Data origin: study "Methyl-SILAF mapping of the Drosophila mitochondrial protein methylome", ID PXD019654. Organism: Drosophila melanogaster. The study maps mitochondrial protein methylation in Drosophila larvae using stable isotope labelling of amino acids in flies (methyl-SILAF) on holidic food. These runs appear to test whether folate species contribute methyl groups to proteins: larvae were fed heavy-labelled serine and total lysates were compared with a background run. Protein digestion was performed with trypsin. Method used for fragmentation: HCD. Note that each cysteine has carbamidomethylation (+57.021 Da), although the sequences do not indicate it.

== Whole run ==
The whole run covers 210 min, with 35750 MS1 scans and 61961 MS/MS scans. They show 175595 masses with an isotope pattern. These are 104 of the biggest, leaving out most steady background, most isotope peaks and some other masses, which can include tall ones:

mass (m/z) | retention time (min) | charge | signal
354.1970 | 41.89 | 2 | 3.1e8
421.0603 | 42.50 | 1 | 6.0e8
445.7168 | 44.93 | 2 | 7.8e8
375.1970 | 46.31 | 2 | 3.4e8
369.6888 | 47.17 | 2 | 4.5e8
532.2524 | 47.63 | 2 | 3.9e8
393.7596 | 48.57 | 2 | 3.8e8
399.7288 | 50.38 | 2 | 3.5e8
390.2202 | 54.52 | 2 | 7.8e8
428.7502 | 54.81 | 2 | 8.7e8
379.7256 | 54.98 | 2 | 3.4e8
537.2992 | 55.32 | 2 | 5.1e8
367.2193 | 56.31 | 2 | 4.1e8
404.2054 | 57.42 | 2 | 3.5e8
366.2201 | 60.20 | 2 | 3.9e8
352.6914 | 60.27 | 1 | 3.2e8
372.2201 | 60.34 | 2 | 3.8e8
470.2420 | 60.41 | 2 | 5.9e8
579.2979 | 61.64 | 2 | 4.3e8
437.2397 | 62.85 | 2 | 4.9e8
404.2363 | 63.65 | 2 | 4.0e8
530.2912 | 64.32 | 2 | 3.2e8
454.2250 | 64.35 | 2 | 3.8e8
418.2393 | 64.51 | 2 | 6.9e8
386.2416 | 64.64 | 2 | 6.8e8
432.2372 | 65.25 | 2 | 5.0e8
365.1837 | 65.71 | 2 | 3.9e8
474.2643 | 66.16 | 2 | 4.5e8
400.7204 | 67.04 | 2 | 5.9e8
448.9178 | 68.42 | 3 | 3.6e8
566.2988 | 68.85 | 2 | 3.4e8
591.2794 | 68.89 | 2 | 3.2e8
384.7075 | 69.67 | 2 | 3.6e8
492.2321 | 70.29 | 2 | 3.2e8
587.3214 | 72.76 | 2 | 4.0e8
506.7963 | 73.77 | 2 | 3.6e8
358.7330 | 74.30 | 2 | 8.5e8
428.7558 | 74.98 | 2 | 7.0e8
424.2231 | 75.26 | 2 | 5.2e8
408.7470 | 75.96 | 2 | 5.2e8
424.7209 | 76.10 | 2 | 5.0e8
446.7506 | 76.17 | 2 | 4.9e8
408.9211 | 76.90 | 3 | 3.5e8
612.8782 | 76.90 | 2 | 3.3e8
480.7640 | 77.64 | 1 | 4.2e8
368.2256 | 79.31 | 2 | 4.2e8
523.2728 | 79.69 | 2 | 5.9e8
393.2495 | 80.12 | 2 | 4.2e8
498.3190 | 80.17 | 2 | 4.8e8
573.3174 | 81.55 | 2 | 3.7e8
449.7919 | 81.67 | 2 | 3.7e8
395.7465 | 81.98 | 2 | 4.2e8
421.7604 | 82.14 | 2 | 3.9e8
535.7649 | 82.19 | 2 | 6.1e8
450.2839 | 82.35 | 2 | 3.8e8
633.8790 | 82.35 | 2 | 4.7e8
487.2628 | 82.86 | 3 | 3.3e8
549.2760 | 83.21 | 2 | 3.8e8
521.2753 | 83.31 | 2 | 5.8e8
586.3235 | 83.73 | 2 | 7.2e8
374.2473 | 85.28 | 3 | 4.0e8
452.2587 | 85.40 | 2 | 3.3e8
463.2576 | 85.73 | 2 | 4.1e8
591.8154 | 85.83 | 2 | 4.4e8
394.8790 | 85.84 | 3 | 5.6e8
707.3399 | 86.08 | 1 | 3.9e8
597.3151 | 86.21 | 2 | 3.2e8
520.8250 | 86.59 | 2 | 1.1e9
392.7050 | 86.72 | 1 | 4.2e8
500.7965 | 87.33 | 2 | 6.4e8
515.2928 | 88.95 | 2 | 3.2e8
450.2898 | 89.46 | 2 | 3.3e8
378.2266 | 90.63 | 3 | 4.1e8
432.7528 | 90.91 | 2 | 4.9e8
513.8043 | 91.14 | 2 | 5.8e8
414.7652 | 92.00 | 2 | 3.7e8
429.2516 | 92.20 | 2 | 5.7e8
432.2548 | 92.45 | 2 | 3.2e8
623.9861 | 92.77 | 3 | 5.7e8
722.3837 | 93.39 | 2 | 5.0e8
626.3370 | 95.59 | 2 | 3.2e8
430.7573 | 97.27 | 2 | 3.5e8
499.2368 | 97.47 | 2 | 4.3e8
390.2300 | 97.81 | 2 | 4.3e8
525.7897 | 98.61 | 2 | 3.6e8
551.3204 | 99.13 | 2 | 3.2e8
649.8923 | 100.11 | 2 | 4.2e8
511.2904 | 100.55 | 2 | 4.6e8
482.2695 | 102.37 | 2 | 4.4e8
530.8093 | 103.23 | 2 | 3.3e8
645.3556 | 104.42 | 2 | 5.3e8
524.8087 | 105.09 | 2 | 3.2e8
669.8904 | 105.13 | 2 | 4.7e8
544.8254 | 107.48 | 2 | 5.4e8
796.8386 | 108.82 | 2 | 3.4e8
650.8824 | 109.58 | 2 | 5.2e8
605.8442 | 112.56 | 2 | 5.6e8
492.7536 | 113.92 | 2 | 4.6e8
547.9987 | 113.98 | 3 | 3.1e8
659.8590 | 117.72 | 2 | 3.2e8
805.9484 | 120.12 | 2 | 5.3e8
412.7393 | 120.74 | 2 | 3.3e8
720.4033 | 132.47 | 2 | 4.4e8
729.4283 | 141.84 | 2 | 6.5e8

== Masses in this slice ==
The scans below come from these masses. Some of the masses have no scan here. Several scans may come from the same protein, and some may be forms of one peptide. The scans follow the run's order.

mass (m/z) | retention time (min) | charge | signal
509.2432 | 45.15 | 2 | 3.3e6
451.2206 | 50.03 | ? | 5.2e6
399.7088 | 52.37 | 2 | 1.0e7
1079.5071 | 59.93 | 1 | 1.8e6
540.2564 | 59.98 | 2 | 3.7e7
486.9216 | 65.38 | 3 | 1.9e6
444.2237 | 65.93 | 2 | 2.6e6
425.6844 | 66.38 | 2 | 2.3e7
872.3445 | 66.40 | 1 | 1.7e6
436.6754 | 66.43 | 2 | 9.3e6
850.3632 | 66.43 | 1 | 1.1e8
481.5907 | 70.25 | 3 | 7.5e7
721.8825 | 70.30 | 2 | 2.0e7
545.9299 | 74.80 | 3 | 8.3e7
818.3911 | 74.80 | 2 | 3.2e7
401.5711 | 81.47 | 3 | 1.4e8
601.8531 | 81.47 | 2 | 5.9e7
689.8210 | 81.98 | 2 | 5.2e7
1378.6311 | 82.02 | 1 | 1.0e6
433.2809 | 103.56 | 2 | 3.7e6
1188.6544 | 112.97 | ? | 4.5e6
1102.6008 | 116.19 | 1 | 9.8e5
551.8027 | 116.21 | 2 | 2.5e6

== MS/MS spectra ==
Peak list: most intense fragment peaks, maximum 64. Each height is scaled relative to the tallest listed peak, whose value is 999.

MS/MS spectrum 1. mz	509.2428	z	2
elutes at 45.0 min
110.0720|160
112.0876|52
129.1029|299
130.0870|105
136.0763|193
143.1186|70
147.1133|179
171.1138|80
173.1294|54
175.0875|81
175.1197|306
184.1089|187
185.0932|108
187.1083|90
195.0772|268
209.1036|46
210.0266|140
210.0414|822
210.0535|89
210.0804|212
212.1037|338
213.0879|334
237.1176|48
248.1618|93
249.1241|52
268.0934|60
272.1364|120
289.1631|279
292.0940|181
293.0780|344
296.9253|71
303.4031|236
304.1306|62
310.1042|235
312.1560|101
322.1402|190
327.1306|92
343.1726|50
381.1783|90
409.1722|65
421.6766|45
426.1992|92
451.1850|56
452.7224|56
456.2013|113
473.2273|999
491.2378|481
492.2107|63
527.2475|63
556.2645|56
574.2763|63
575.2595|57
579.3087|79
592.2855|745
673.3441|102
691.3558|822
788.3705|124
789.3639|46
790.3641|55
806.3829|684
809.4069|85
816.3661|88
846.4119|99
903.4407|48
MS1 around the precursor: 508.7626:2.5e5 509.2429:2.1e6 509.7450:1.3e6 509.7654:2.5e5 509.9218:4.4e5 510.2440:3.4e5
Peak identities: y1 +R at 175.1197 | y2 +N at 289.1631 | y3 +W[+15.9949] at 491.2378 | y4 +T at 592.2855 | y5 +V at 691.3558 | y6 +D at 806.3829 | y7 +P at 903.4407 | b2 +NP at 212.1037 | b3 +D at 327.1306 | b4 +V at 426.1992 | b5 +T at 527.2475 | y2-NH3 at 272.1364 | y3-H2O at 473.2273 | y4-H2O at 574.2763 | y4-NH3 at 575.2595 | y5-H2O at 673.3441 | y6-H2O at 788.3705 | b2-NH3 at 195.0772 | b3-NH3 at 310.1042 | b4-NH3 at 409.1722 | a2 at 184.1089 | PD-CO internal at 185.0932 | PD internal at 213.0879 | TW[+15.9949] internal at 304.1306 | PDV internal at 312.1560 | imm. R-NH3 at 112.0876
ID: NPDVTW[+15.9949]NR, fairly high, 90%
From: GEO09626p1 (ND-MLRQ, Q8SYJ2)

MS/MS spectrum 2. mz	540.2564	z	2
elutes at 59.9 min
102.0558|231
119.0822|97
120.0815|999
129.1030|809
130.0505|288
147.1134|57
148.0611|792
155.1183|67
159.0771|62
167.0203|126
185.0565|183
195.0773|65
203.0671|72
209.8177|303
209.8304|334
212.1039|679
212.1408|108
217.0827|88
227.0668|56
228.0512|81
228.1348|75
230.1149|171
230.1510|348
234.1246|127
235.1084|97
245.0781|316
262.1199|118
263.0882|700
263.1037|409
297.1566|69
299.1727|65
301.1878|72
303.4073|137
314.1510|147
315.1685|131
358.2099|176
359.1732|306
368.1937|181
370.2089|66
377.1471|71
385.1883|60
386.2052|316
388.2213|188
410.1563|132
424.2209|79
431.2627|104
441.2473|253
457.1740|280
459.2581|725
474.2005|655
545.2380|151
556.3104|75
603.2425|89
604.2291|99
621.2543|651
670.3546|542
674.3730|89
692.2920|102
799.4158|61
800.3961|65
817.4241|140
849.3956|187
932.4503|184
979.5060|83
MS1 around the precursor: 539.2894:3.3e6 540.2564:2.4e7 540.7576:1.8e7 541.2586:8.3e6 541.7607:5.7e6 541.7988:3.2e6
Peak identities: y1 +E at 148.0611 | y2 +D at 263.0882 | y3 +F at 410.1563 | y5 +PN at 621.2543 | y6 +A at 692.2920 | b2 +TK at 230.1510 | b4 +SA at 388.2213 | b5 +A at 459.2581 | b6 +P at 556.3104 | b7 +N at 670.3546 | b8 +F at 817.4241 | b9 +D at 932.4503 | y1-H2O at 130.0505 | y2-H2O at 245.0781 | y5-H2O at 603.2425 | y5-NH3 at 604.2291 | b2-H2O at 212.1408 | b3-H2O at 299.1727 | b4-H2O at 370.2089 | b5-H2O at 441.2473 | b8-H2O at 799.4158 | b8-NH3 at 800.3961 | a5 at 431.2627 | SA internal at 159.0771 | PN internal at 212.1039 | SAA internal at 230.1149 | NF-CO internal at 234.1246 | FD-CO internal at 235.1084 | NF internal at 262.1199 | FD internal at 263.1037 | KSAA internal at 358.2099 | PNF internal at 359.1732 | NFD internal at 377.1471 | PNFD internal at 474.2005 | imm. E at 102.0558 | imm. F at 120.0815
ID: TKSAAPNFDE, high, 99%
From: GEO09626p1 (ND-MLRQ, Q8SYJ2)

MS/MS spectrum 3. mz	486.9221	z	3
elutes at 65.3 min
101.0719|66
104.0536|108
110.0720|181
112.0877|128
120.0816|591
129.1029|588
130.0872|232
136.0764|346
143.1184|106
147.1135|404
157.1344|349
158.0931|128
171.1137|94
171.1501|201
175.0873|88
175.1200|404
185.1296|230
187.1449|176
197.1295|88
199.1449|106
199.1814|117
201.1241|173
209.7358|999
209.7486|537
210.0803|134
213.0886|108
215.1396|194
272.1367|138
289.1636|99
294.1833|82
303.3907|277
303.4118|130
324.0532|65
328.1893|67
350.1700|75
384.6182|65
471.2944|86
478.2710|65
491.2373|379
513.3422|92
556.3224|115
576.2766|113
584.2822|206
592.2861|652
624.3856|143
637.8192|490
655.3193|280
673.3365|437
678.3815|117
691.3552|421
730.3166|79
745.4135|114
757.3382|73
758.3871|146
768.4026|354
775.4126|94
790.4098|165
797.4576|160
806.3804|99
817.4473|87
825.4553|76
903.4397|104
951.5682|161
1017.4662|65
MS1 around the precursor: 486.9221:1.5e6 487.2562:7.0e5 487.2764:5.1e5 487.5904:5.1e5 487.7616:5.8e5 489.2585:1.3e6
Relative to scan 1, the neutral mass is about 441.27 Da heavier. The peaks in common include that scan's y1, y2, y3, y4, y5, y6 and y7. Moved by the same mass: that scan's b3 to 768.4026 (b7 here).
Peak identities: y1 +R at 175.1200 | y2 +N at 289.1636 | y3 +W[+15.9949] at 491.2373 | y4 +T at 592.2861 | y5 +V at 691.3552 | y6 +D at 806.3804 | y7 +P at 903.4397 | y10++ +TRN at 637.8192 | y11++ +A at 673.3365 | b2 +LA at 185.1296 | b5 +TRN at 556.3224 | b7 +PD at 768.4026 | y1-NH3 at 158.0931 | y2-NH3 at 272.1367 | a2 at 157.1344 | imm. R-NH3 at 112.0877
ID: LATRNPDVTW[+15.9949]NR, fairly high, 90%
From: GEO09626p1 (ND-MLRQ, Q8SYJ2)

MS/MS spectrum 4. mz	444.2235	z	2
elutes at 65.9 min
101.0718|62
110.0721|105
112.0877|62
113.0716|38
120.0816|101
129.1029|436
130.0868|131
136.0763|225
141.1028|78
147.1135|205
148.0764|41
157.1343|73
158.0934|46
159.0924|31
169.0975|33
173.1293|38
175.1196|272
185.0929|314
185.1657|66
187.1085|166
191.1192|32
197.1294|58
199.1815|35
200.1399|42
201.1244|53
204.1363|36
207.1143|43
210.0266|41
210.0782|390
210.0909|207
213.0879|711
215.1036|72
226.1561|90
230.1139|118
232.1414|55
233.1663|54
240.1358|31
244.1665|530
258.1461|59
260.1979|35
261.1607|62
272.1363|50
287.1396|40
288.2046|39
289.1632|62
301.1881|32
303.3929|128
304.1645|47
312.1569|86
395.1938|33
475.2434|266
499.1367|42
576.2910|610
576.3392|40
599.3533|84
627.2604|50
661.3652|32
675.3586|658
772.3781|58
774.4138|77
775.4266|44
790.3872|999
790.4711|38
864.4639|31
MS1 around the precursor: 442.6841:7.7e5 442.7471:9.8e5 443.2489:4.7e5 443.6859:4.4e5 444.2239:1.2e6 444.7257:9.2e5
Peak identities: y1 +R at 175.1196 | y2 +N at 289.1632 | y3 +W at 475.2434 | y4 +T at 576.2910 | y5 +V at 675.3586 | y6 +D at 790.3872 | b2 +PD at 213.0879 | b3 +V at 312.1569 | y1-NH3 at 158.0934 | y2-NH3 at 272.1363 | y6-H2O at 772.3781 | b4-H2O at 395.1938 | a2 at 185.0929 | VT-CO internal at 173.1293 | DV-CO internal at 187.1085 | VT internal at 201.1244 | DV internal at 215.1036 | imm. R-NH3 at 112.0877 | imm. W at 159.0924
ID: PDVTWNR, high, 99%
From: GEO09626p1 (ND-MLRQ, Q8SYJ2)

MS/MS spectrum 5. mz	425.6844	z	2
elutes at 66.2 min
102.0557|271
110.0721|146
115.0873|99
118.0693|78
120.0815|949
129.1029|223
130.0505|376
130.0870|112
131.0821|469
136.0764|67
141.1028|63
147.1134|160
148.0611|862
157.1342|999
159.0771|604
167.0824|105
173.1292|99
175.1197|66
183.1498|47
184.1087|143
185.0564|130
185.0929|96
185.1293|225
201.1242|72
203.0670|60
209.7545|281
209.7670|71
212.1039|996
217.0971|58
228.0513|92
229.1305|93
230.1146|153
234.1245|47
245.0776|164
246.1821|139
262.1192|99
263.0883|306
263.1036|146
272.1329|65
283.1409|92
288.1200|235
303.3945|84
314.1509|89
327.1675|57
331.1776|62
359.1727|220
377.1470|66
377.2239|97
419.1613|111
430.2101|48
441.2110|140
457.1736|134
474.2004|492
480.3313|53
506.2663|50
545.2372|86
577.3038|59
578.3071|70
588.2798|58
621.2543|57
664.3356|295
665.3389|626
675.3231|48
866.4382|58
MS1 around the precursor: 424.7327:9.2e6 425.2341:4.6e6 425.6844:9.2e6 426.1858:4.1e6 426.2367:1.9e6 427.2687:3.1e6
Against scan 2, the neutral mass is about 229.14 Da lighter. The peaks in common include scan 2's y1, y2 and y5. Moved by the same mass: scan 2's b4 to 159.0771 (b2 here), b5 to 230.1146 (b3 here), b6 to 327.1675 (b4 here), b7 to 441.2110 (b5 here), b8 to 588.2798 (b6 here).
Peak identities: y1 +E at 148.0611 | y2 +D at 263.0883 | y5 +PNF at 621.2543 | b2 +SA at 159.0771 | b3 +A at 230.1146 | b4 +P at 327.1675 | b5 +N at 441.2110 | b6 +F at 588.2798 | y1-H2O at 130.0505 | y2-H2O at 245.0776 | b3-H2O at 212.1039 | a2 at 131.0821 | NF-CO internal at 234.1245 | NF internal at 262.1192 | FD internal at 263.1036 | APN internal at 283.1409 | PNF internal at 359.1727 | NFD internal at 377.1470 | APNF internal at 430.2101 | PNFD internal at 474.2004 | imm. E at 102.0557 | imm. F at 120.0815
ID: SAAPNFDE, high, 99%
From: GEO09626p1 (ND-MLRQ, Q8SYJ2)
Probably co-isolated: ALSAEMVK, charge 2, m/z 424.73; its peaks: y1 at 147.1134 | b2 at 185.1293 | y2 at 246.1821 | y3 at 377.2239 | y4 at 506.2663 | y5 at 577.3038 | y6 at 664.3356

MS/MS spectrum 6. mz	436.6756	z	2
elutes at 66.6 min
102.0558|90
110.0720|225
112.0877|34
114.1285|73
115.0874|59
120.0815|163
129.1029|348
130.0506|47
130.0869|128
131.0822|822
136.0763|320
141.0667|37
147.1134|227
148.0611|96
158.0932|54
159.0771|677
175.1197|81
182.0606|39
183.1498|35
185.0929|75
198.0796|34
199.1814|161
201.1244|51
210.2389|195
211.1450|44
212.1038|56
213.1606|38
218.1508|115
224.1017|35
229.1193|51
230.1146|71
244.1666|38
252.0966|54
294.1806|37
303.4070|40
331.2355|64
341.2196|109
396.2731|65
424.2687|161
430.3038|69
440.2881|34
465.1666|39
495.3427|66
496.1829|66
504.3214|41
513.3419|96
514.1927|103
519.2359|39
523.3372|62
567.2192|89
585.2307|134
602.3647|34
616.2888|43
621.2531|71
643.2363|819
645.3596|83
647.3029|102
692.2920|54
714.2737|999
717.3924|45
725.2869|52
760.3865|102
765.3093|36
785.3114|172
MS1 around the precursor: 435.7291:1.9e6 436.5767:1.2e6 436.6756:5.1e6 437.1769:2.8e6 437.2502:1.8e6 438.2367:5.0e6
Against scan 5, the neutral mass is about 21.98 Da heavier. Recurring here: that scan's b2, b3 and y1. Moved by the same mass: that scan's y5 to 643.2363.
Peak identities: y1 +E at 148.0611 | y5 at 643.2363 | y6 +A at 714.2737 | y7 +A at 785.3114 | b2 +SA at 159.0771 | b3 +A at 230.1146 | b7 at 725.2869 | y1-H2O at 130.0506 | b2-H2O at 141.0667 | b3-H2O at 212.1038 | a2 at 131.0822 | PNFD[+21.9819] internal at 496.1829 | imm. E at 102.0558 | imm. F at 120.0815
ID: SAAPNFDE plus a sodium ion in place of a proton (+21.982 Da), site not determined, fairly high, 90%
From: GEO09626p1 (ND-MLRQ, Q8SYJ2)

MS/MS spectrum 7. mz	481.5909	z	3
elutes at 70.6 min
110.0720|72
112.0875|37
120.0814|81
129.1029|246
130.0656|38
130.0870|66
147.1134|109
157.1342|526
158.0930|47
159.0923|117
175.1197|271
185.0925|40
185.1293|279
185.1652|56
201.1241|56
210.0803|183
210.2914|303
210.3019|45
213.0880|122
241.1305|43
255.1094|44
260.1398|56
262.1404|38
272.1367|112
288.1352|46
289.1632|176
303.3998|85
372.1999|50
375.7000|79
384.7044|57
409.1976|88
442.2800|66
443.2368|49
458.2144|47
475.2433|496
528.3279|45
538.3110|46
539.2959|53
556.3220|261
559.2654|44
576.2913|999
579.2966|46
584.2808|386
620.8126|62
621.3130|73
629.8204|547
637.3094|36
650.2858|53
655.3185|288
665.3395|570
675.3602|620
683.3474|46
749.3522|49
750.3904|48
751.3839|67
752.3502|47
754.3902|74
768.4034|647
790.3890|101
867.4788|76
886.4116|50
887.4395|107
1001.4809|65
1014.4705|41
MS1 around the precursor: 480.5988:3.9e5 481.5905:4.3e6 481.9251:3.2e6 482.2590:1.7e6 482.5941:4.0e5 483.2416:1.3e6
Relative to scan 3, the neutral mass is about 15.99 Da lighter. The peaks in common include scan 3's b2, b5, b7, y1 and y2. Shifted by that mass: scan 3's y3 to 475.2433, y4 to 576.2913, y5 to 675.3602, y6 to 790.3890, y7 to 887.4395.
Peak identities: y1 +R at 175.1197 | y2 +N at 289.1632 | y3 +W at 475.2433 | y4 +T at 576.2913 | y5 +V at 675.3602 | y6 +D at 790.3890 | y7 +P at 887.4395 | y8 +N at 1001.4809 | y9++ +R at 579.2966 | y10++ +T at 629.8204 | y11++ +A at 665.3395 | b2 +LA at 185.1293 | b4 +TR at 442.2800 | b5 +N at 556.3220 | b7 +PD at 768.4034 | b7++ at 384.7044 | b8 +V at 867.4788 | y1-NH3 at 158.0930 | y2-NH3 at 272.1367 | y3-NH3 at 458.2144 | y4-NH3 at 559.2654 | y10-H2O++ at 620.8126 | y10-NH3++ at 621.3130 | b5-H2O at 538.3110 | b5-NH3 at 539.2959 | b7-H2O at 750.3904 | b7-NH3 at 751.3839 | b7-H2O++ at 375.7000 | a2 at 157.1342 | a5 at 528.3279 | PD-CO internal at 185.0925 | VT internal at 201.1241 | PD internal at 213.0880 | TW-CO internal at 260.1398 | TW internal at 288.1352 | TRN internal at 372.1999 | ATRN internal at 443.2368 | imm. R-NH3 at 112.0875 | imm. W at 159.0923
ID: LATRNPDVTWNR, high, 99%
From: GEO09626p1 (ND-MLRQ, Q8SYJ2)

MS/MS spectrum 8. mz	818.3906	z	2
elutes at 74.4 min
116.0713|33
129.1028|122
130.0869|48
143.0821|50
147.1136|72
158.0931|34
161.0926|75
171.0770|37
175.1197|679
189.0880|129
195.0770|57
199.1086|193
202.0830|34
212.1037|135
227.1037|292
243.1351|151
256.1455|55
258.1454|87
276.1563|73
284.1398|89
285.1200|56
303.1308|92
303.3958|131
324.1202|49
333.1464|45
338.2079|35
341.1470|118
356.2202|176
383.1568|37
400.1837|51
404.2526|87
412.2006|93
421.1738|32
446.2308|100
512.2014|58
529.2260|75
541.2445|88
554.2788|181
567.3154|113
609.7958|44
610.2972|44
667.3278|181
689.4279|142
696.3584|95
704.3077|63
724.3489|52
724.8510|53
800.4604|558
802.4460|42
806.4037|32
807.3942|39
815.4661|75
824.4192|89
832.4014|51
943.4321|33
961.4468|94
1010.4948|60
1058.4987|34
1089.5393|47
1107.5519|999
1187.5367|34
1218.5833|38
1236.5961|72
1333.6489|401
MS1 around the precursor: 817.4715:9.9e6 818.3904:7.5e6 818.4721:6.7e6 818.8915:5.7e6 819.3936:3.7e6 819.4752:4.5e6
Peak identities: y1 +K at 147.1136 | y2 +E at 276.1563 | y3 +K at 404.2526 | y4 +Y at 567.3154 | y5 +E at 696.3584 | y6 +Q at 824.4192 | y7 +W at 1010.4948 | y8 +P at 1107.5519 | y8++ at 554.2788 | y9 +E at 1236.5961 | y10 +P at 1333.6489 | y10++ at 667.3278 | y11++ +N at 724.3489 | b2 +TS at 189.0880 | b3 +N at 303.1308 | b4 +P at 400.1837 | b5 +E at 529.2260 | y1-H2O at 129.1028 | y1-NH3 at 130.0869 | y2-H2O at 258.1454 | y6-H2O at 806.4037 | y6-NH3 at 807.3942 | y8-H2O at 1089.5393 | y9-H2O at 1218.5833 | y9-H2O++ at 609.7958 | b2-H2O at 171.0770 | b3-H2O at 285.1200 | b4-NH3 at 383.1568 | b5-NH3 at 512.2014 | a2 at 161.0926 | PE-CO internal at 199.1086 | SN internal at 202.0830 | NP internal at 212.1037 | PE internal at 227.1037 | PW-CO internal at 256.1455 | PW internal at 284.1398 | NPE internal at 341.1470 | PWQ internal at 412.2006 | QEY internal at 421.1738 | EPWQ internal at 541.2445 | PWQEY internal at 704.3077 | PWQEYK internal at 832.4014 | y9-H2O++ isotope at 610.2972 | y11++ isotope at 724.8510
ID: TSNPEPWQEYKEK, high, 99%
From: GEO09626p1 (ND-MLRQ, Q8SYJ2)

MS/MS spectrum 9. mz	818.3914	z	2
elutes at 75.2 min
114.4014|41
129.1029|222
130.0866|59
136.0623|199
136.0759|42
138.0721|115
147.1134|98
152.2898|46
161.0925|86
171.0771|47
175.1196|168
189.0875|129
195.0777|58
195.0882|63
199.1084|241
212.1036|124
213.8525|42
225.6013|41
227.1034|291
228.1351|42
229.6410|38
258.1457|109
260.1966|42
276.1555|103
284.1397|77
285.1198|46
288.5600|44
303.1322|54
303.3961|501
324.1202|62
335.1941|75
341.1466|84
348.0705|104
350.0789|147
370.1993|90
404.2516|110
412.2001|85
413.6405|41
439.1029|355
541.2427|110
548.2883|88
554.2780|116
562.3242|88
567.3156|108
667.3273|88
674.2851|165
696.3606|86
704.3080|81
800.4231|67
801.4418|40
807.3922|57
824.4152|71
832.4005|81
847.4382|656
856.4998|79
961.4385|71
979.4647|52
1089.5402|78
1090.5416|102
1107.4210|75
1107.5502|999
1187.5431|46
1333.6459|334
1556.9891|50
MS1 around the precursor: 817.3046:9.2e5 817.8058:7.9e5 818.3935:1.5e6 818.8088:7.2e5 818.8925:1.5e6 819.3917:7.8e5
Same precursor as scan 8. Recurring here: that scan's y3, y4, y5, y6, y8, y8++, y10 and y10++.
Peak identities: y1 +K at 147.1134 | y2 +E at 276.1555 | y3 +K at 404.2516 | y4 +Y at 567.3156 | y5 +E at 696.3606 | y6 +Q at 824.4152 | y8 +PW at 1107.5502 | y8++ at 554.2780 | y10 +PE at 1333.6459 | y10++ at 667.3273 | b2 +TS at 189.0875 | b3 +N at 303.1322 | y1-H2O at 129.1029 | y1-NH3 at 130.0866 | y2-H2O at 258.1457 | y6-NH3 at 807.3922 | y8-H2O at 1089.5402 | b2-H2O at 171.0771 | b3-H2O at 285.1198 | a2 at 161.0925 | NPE internal at 341.1466 | PWQ internal at 412.2001 | EPWQ internal at 541.2427 | PWQEY internal at 704.3080 | PWQEYK internal at 832.4005 | imm. Y at 136.0759 | y8-H2O isotope at 1090.5416
ID: TSNPEPWQEYKEK, high, 99%
From: GEO09626p1 (ND-MLRQ, Q8SYJ2)

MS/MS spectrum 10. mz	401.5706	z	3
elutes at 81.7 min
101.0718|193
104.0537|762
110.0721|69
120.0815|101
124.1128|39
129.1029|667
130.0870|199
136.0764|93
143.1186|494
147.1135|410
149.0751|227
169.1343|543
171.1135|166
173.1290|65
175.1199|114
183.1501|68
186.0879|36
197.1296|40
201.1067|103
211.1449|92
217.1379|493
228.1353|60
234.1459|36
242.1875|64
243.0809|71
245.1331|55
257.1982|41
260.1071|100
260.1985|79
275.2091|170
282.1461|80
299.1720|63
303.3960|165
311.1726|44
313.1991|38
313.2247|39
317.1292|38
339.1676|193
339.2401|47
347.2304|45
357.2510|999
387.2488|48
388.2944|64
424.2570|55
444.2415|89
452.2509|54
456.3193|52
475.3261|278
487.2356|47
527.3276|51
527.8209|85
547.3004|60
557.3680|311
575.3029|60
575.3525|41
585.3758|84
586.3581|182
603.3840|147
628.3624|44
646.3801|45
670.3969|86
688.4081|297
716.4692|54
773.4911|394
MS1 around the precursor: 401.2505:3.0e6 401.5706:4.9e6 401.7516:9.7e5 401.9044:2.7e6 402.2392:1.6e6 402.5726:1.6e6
Peak identities: y1 +K at 147.1135 | y2 +K at 275.2091 | y3 +L at 388.2944 | y4 +S at 475.3261 | y5 +Q at 603.3840 | y6 +L at 716.4692 | y7 +G at 773.4911 | y7++ at 387.2488 | b2 +MQ at 260.1071 | b3 +G at 317.1292 | b5 +LG at 487.2356 | y1-H2O at 129.1029 | y1-NH3 at 130.0870 | y2-H2O at 257.1982 | y5-H2O at 585.3758 | y5-NH3 at 586.3581 | y10-H2O++ at 527.3276 | y10-NH3++ at 527.8209 | b2-NH3 at 243.0809 | GLG internal at 228.1353 | QGL internal at 299.1720 | imm. Q at 101.0718 | imm. M at 104.0537
ID: MQGLGLQSLKK, high, 99%
From: GEO09626p1 (ND-MLRQ, Q8SYJ2)

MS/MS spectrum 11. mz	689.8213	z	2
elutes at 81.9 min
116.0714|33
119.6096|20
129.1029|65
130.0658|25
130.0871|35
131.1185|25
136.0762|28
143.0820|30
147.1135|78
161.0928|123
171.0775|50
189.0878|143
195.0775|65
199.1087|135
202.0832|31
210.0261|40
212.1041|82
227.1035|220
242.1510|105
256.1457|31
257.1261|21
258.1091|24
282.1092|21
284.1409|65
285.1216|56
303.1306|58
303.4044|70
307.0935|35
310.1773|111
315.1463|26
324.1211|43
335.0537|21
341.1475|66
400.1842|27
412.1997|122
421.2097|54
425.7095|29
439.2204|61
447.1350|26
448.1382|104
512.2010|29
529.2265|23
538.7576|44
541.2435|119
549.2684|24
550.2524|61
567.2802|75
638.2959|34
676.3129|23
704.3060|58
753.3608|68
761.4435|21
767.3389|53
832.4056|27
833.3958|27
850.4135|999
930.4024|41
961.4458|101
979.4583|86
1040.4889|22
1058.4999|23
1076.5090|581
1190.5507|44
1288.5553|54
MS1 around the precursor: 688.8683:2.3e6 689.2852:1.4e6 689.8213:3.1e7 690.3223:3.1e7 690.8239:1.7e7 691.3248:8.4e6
Relative to scan 8, the neutral mass is about 257.14 Da lighter. Recurring here: scan 8's b2, b3, b4, b5 and y1. Moved by the same mass: scan 8's y4 to 310.1773 (y2 here), y5 to 439.2204 (y3 here), y6 to 567.2802 (y4 here), y7 to 753.3608 (y5 here), y8 to 850.4135 (y6 here).
Peak identities: y1 +K at 147.1135 | y2 +Y at 310.1773 | y3 +E at 439.2204 | y4 +Q at 567.2802 | y5 +W at 753.3608 | y6 +P at 850.4135 | y6++ at 425.7095 | y7 +E at 979.4583 | y8 +P at 1076.5090 | y8++ at 538.7576 | y9 +N at 1190.5507 | b2 +TS at 189.0878 | b3 +N at 303.1306 | b4 +P at 400.1842 | b5 +E at 529.2265 | y1-H2O at 129.1029 | y1-NH3 at 130.0871 | y3-H2O at 421.2097 | y4-H2O at 549.2684 | y4-NH3 at 550.2524 | y6-H2O at 832.4056 | y7-H2O at 961.4458 | y8-H2O at 1058.4999 | b2-H2O at 171.0775 | b3-H2O at 285.1216 | b5-NH3 at 512.2010 | a2 at 161.0928 | PE-CO internal at 199.1087 | SN internal at 202.0832 | NP internal at 212.1041 | PE internal at 227.1035 | PW-CO internal at 256.1457 | QE internal at 258.1091 | PW internal at 284.1409 | WQ internal at 315.1463 | NPE internal at 341.1475 | PWQ internal at 412.1997 | EPWQ internal at 541.2435 | PEPWQ internal at 638.2959 | PWQEY internal at 704.3060 | PEPWQE internal at 767.3389 | imm. Y at 136.0762
ID: TSNPEPWQEYK, high, 99%
From: GEO09626p1 (ND-MLRQ, Q8SYJ2)

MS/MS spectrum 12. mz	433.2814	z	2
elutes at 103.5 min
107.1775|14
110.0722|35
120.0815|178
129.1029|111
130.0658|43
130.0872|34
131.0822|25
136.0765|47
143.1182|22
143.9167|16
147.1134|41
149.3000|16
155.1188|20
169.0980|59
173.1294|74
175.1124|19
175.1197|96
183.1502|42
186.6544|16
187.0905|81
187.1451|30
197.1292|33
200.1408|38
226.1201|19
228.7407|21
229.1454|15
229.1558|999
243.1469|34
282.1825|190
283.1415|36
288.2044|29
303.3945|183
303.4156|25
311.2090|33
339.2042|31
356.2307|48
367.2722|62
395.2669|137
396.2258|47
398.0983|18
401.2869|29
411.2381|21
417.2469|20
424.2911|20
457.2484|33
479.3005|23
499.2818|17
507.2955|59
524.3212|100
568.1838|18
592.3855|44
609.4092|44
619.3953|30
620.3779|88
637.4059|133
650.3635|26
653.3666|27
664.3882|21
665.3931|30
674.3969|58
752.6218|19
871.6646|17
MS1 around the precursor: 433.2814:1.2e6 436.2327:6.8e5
Peak identities: y2 +PL at 229.1558 | b2 +KN at 243.1469 | b4 +PA at 411.2381 | b5 +L at 524.3212 | b6 +I at 637.4059 | b2-NH3 at 226.1201 | b5-NH3 at 507.2955 | b6-H2O at 619.3953 | b6-NH3 at 620.3779 | a6 at 609.4092 | PAL internal at 282.1825 | NPA internal at 283.1415 | PALI internal at 395.2669 | NPAL internal at 396.2258
ID: KNPALIPL, fairly high, 95%
From: GEO09626p1 (ND-MLRQ, Q8SYJ2)

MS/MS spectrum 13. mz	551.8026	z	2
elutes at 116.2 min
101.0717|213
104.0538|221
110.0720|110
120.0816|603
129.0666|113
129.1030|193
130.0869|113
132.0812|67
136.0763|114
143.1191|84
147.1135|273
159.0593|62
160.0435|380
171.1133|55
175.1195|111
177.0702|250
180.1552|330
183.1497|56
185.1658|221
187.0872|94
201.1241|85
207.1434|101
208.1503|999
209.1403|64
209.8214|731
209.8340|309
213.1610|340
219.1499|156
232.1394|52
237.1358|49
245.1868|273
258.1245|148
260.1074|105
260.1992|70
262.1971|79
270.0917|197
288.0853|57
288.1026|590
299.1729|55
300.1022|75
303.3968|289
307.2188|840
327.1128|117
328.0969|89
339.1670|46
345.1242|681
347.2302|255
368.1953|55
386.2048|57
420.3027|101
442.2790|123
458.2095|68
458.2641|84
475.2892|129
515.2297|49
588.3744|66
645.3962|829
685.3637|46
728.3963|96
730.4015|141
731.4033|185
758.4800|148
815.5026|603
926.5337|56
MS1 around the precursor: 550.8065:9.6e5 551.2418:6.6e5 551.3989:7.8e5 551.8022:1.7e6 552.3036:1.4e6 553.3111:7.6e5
Peak identities: y1 +K at 147.1135 | y2 +L at 260.1992 | y3 +S at 347.2302 | y4 +Q at 475.2892 | y5 +L at 588.3744 | y6 +G at 645.3962 | y7 +L at 758.4800 | y8 +G at 815.5026 | b1 +[+27.9949]-M at 160.0435 | b2 +Q at 288.1026 | b3 +G at 345.1242 | b4 +L at 458.2095 | b5 +G at 515.2297 | y1-H2O at 129.1030 | y1-NH3 at 130.0869 | y4-NH3 at 458.2641 | y9-NH3 at 926.5337 | b2-H2O at 270.0917 | b3-H2O at 327.1128 | b3-NH3 at 328.0969 | a2 at 260.1074 | QGL internal at 299.1729 | GLQS internal at 386.2048 | imm. Q at 101.0717 | imm. M at 104.0538
ID: [+27.9949]-MQGLGLQSLK, fairly high, 90%
From: GEO09626p1 (ND-MLRQ, Q8SYJ2)

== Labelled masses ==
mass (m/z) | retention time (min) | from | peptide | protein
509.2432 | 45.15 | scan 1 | NPDVTW[+15.9949]NR | ND-MLRQ
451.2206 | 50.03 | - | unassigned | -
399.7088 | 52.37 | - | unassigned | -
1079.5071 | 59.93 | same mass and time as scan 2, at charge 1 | TKSAAPNFDE | ND-MLRQ
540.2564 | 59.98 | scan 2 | TKSAAPNFDE | ND-MLRQ
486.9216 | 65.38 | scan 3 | LATRNPDVTW[+15.9949]NR | ND-MLRQ
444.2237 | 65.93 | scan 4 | PDVTWNR | ND-MLRQ
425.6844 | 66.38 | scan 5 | SAAPNFDE | ND-MLRQ
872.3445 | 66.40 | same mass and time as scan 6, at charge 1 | SAAPNFDE, carrying a sodium ion in place of a proton (+21.982 Da) at an undetermined site | ND-MLRQ
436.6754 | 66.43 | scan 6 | SAAPNFDE with a sodium ion in place of a proton (+21.982 Da); the site is not settled | ND-MLRQ
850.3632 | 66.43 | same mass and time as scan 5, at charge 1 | SAAPNFDE | ND-MLRQ
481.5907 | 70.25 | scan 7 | LATRNPDVTWNR | ND-MLRQ
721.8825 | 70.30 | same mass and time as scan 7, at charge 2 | LATRNPDVTWNR | ND-MLRQ
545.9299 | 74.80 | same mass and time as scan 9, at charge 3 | TSNPEPWQEYKEK | ND-MLRQ
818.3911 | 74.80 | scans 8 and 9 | TSNPEPWQEYKEK | ND-MLRQ
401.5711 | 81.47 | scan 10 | MQGLGLQSLKK | ND-MLRQ
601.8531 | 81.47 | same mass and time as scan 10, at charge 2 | MQGLGLQSLKK | ND-MLRQ
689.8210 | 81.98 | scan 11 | TSNPEPWQEYK | ND-MLRQ
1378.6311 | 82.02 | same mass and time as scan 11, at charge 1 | TSNPEPWQEYK | ND-MLRQ
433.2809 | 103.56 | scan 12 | KNPALIPL | ND-MLRQ
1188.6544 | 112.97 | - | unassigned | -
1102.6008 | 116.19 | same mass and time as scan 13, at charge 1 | [+27.9949]-MQGLGLQSLK | ND-MLRQ
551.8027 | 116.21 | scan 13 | [+27.9949]-MQGLGLQSLK | ND-MLRQ

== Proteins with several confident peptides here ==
- Scans 1, 2, 3, 4, 5, 6, 7, 8, 9, 10, 11, 12 and 13: 10 peptides of GEO09626p1 (ND-MLRQ, Q8SYJ2). These scans cover residues 1-18, 36-60 and 74-83 of its 83 residues.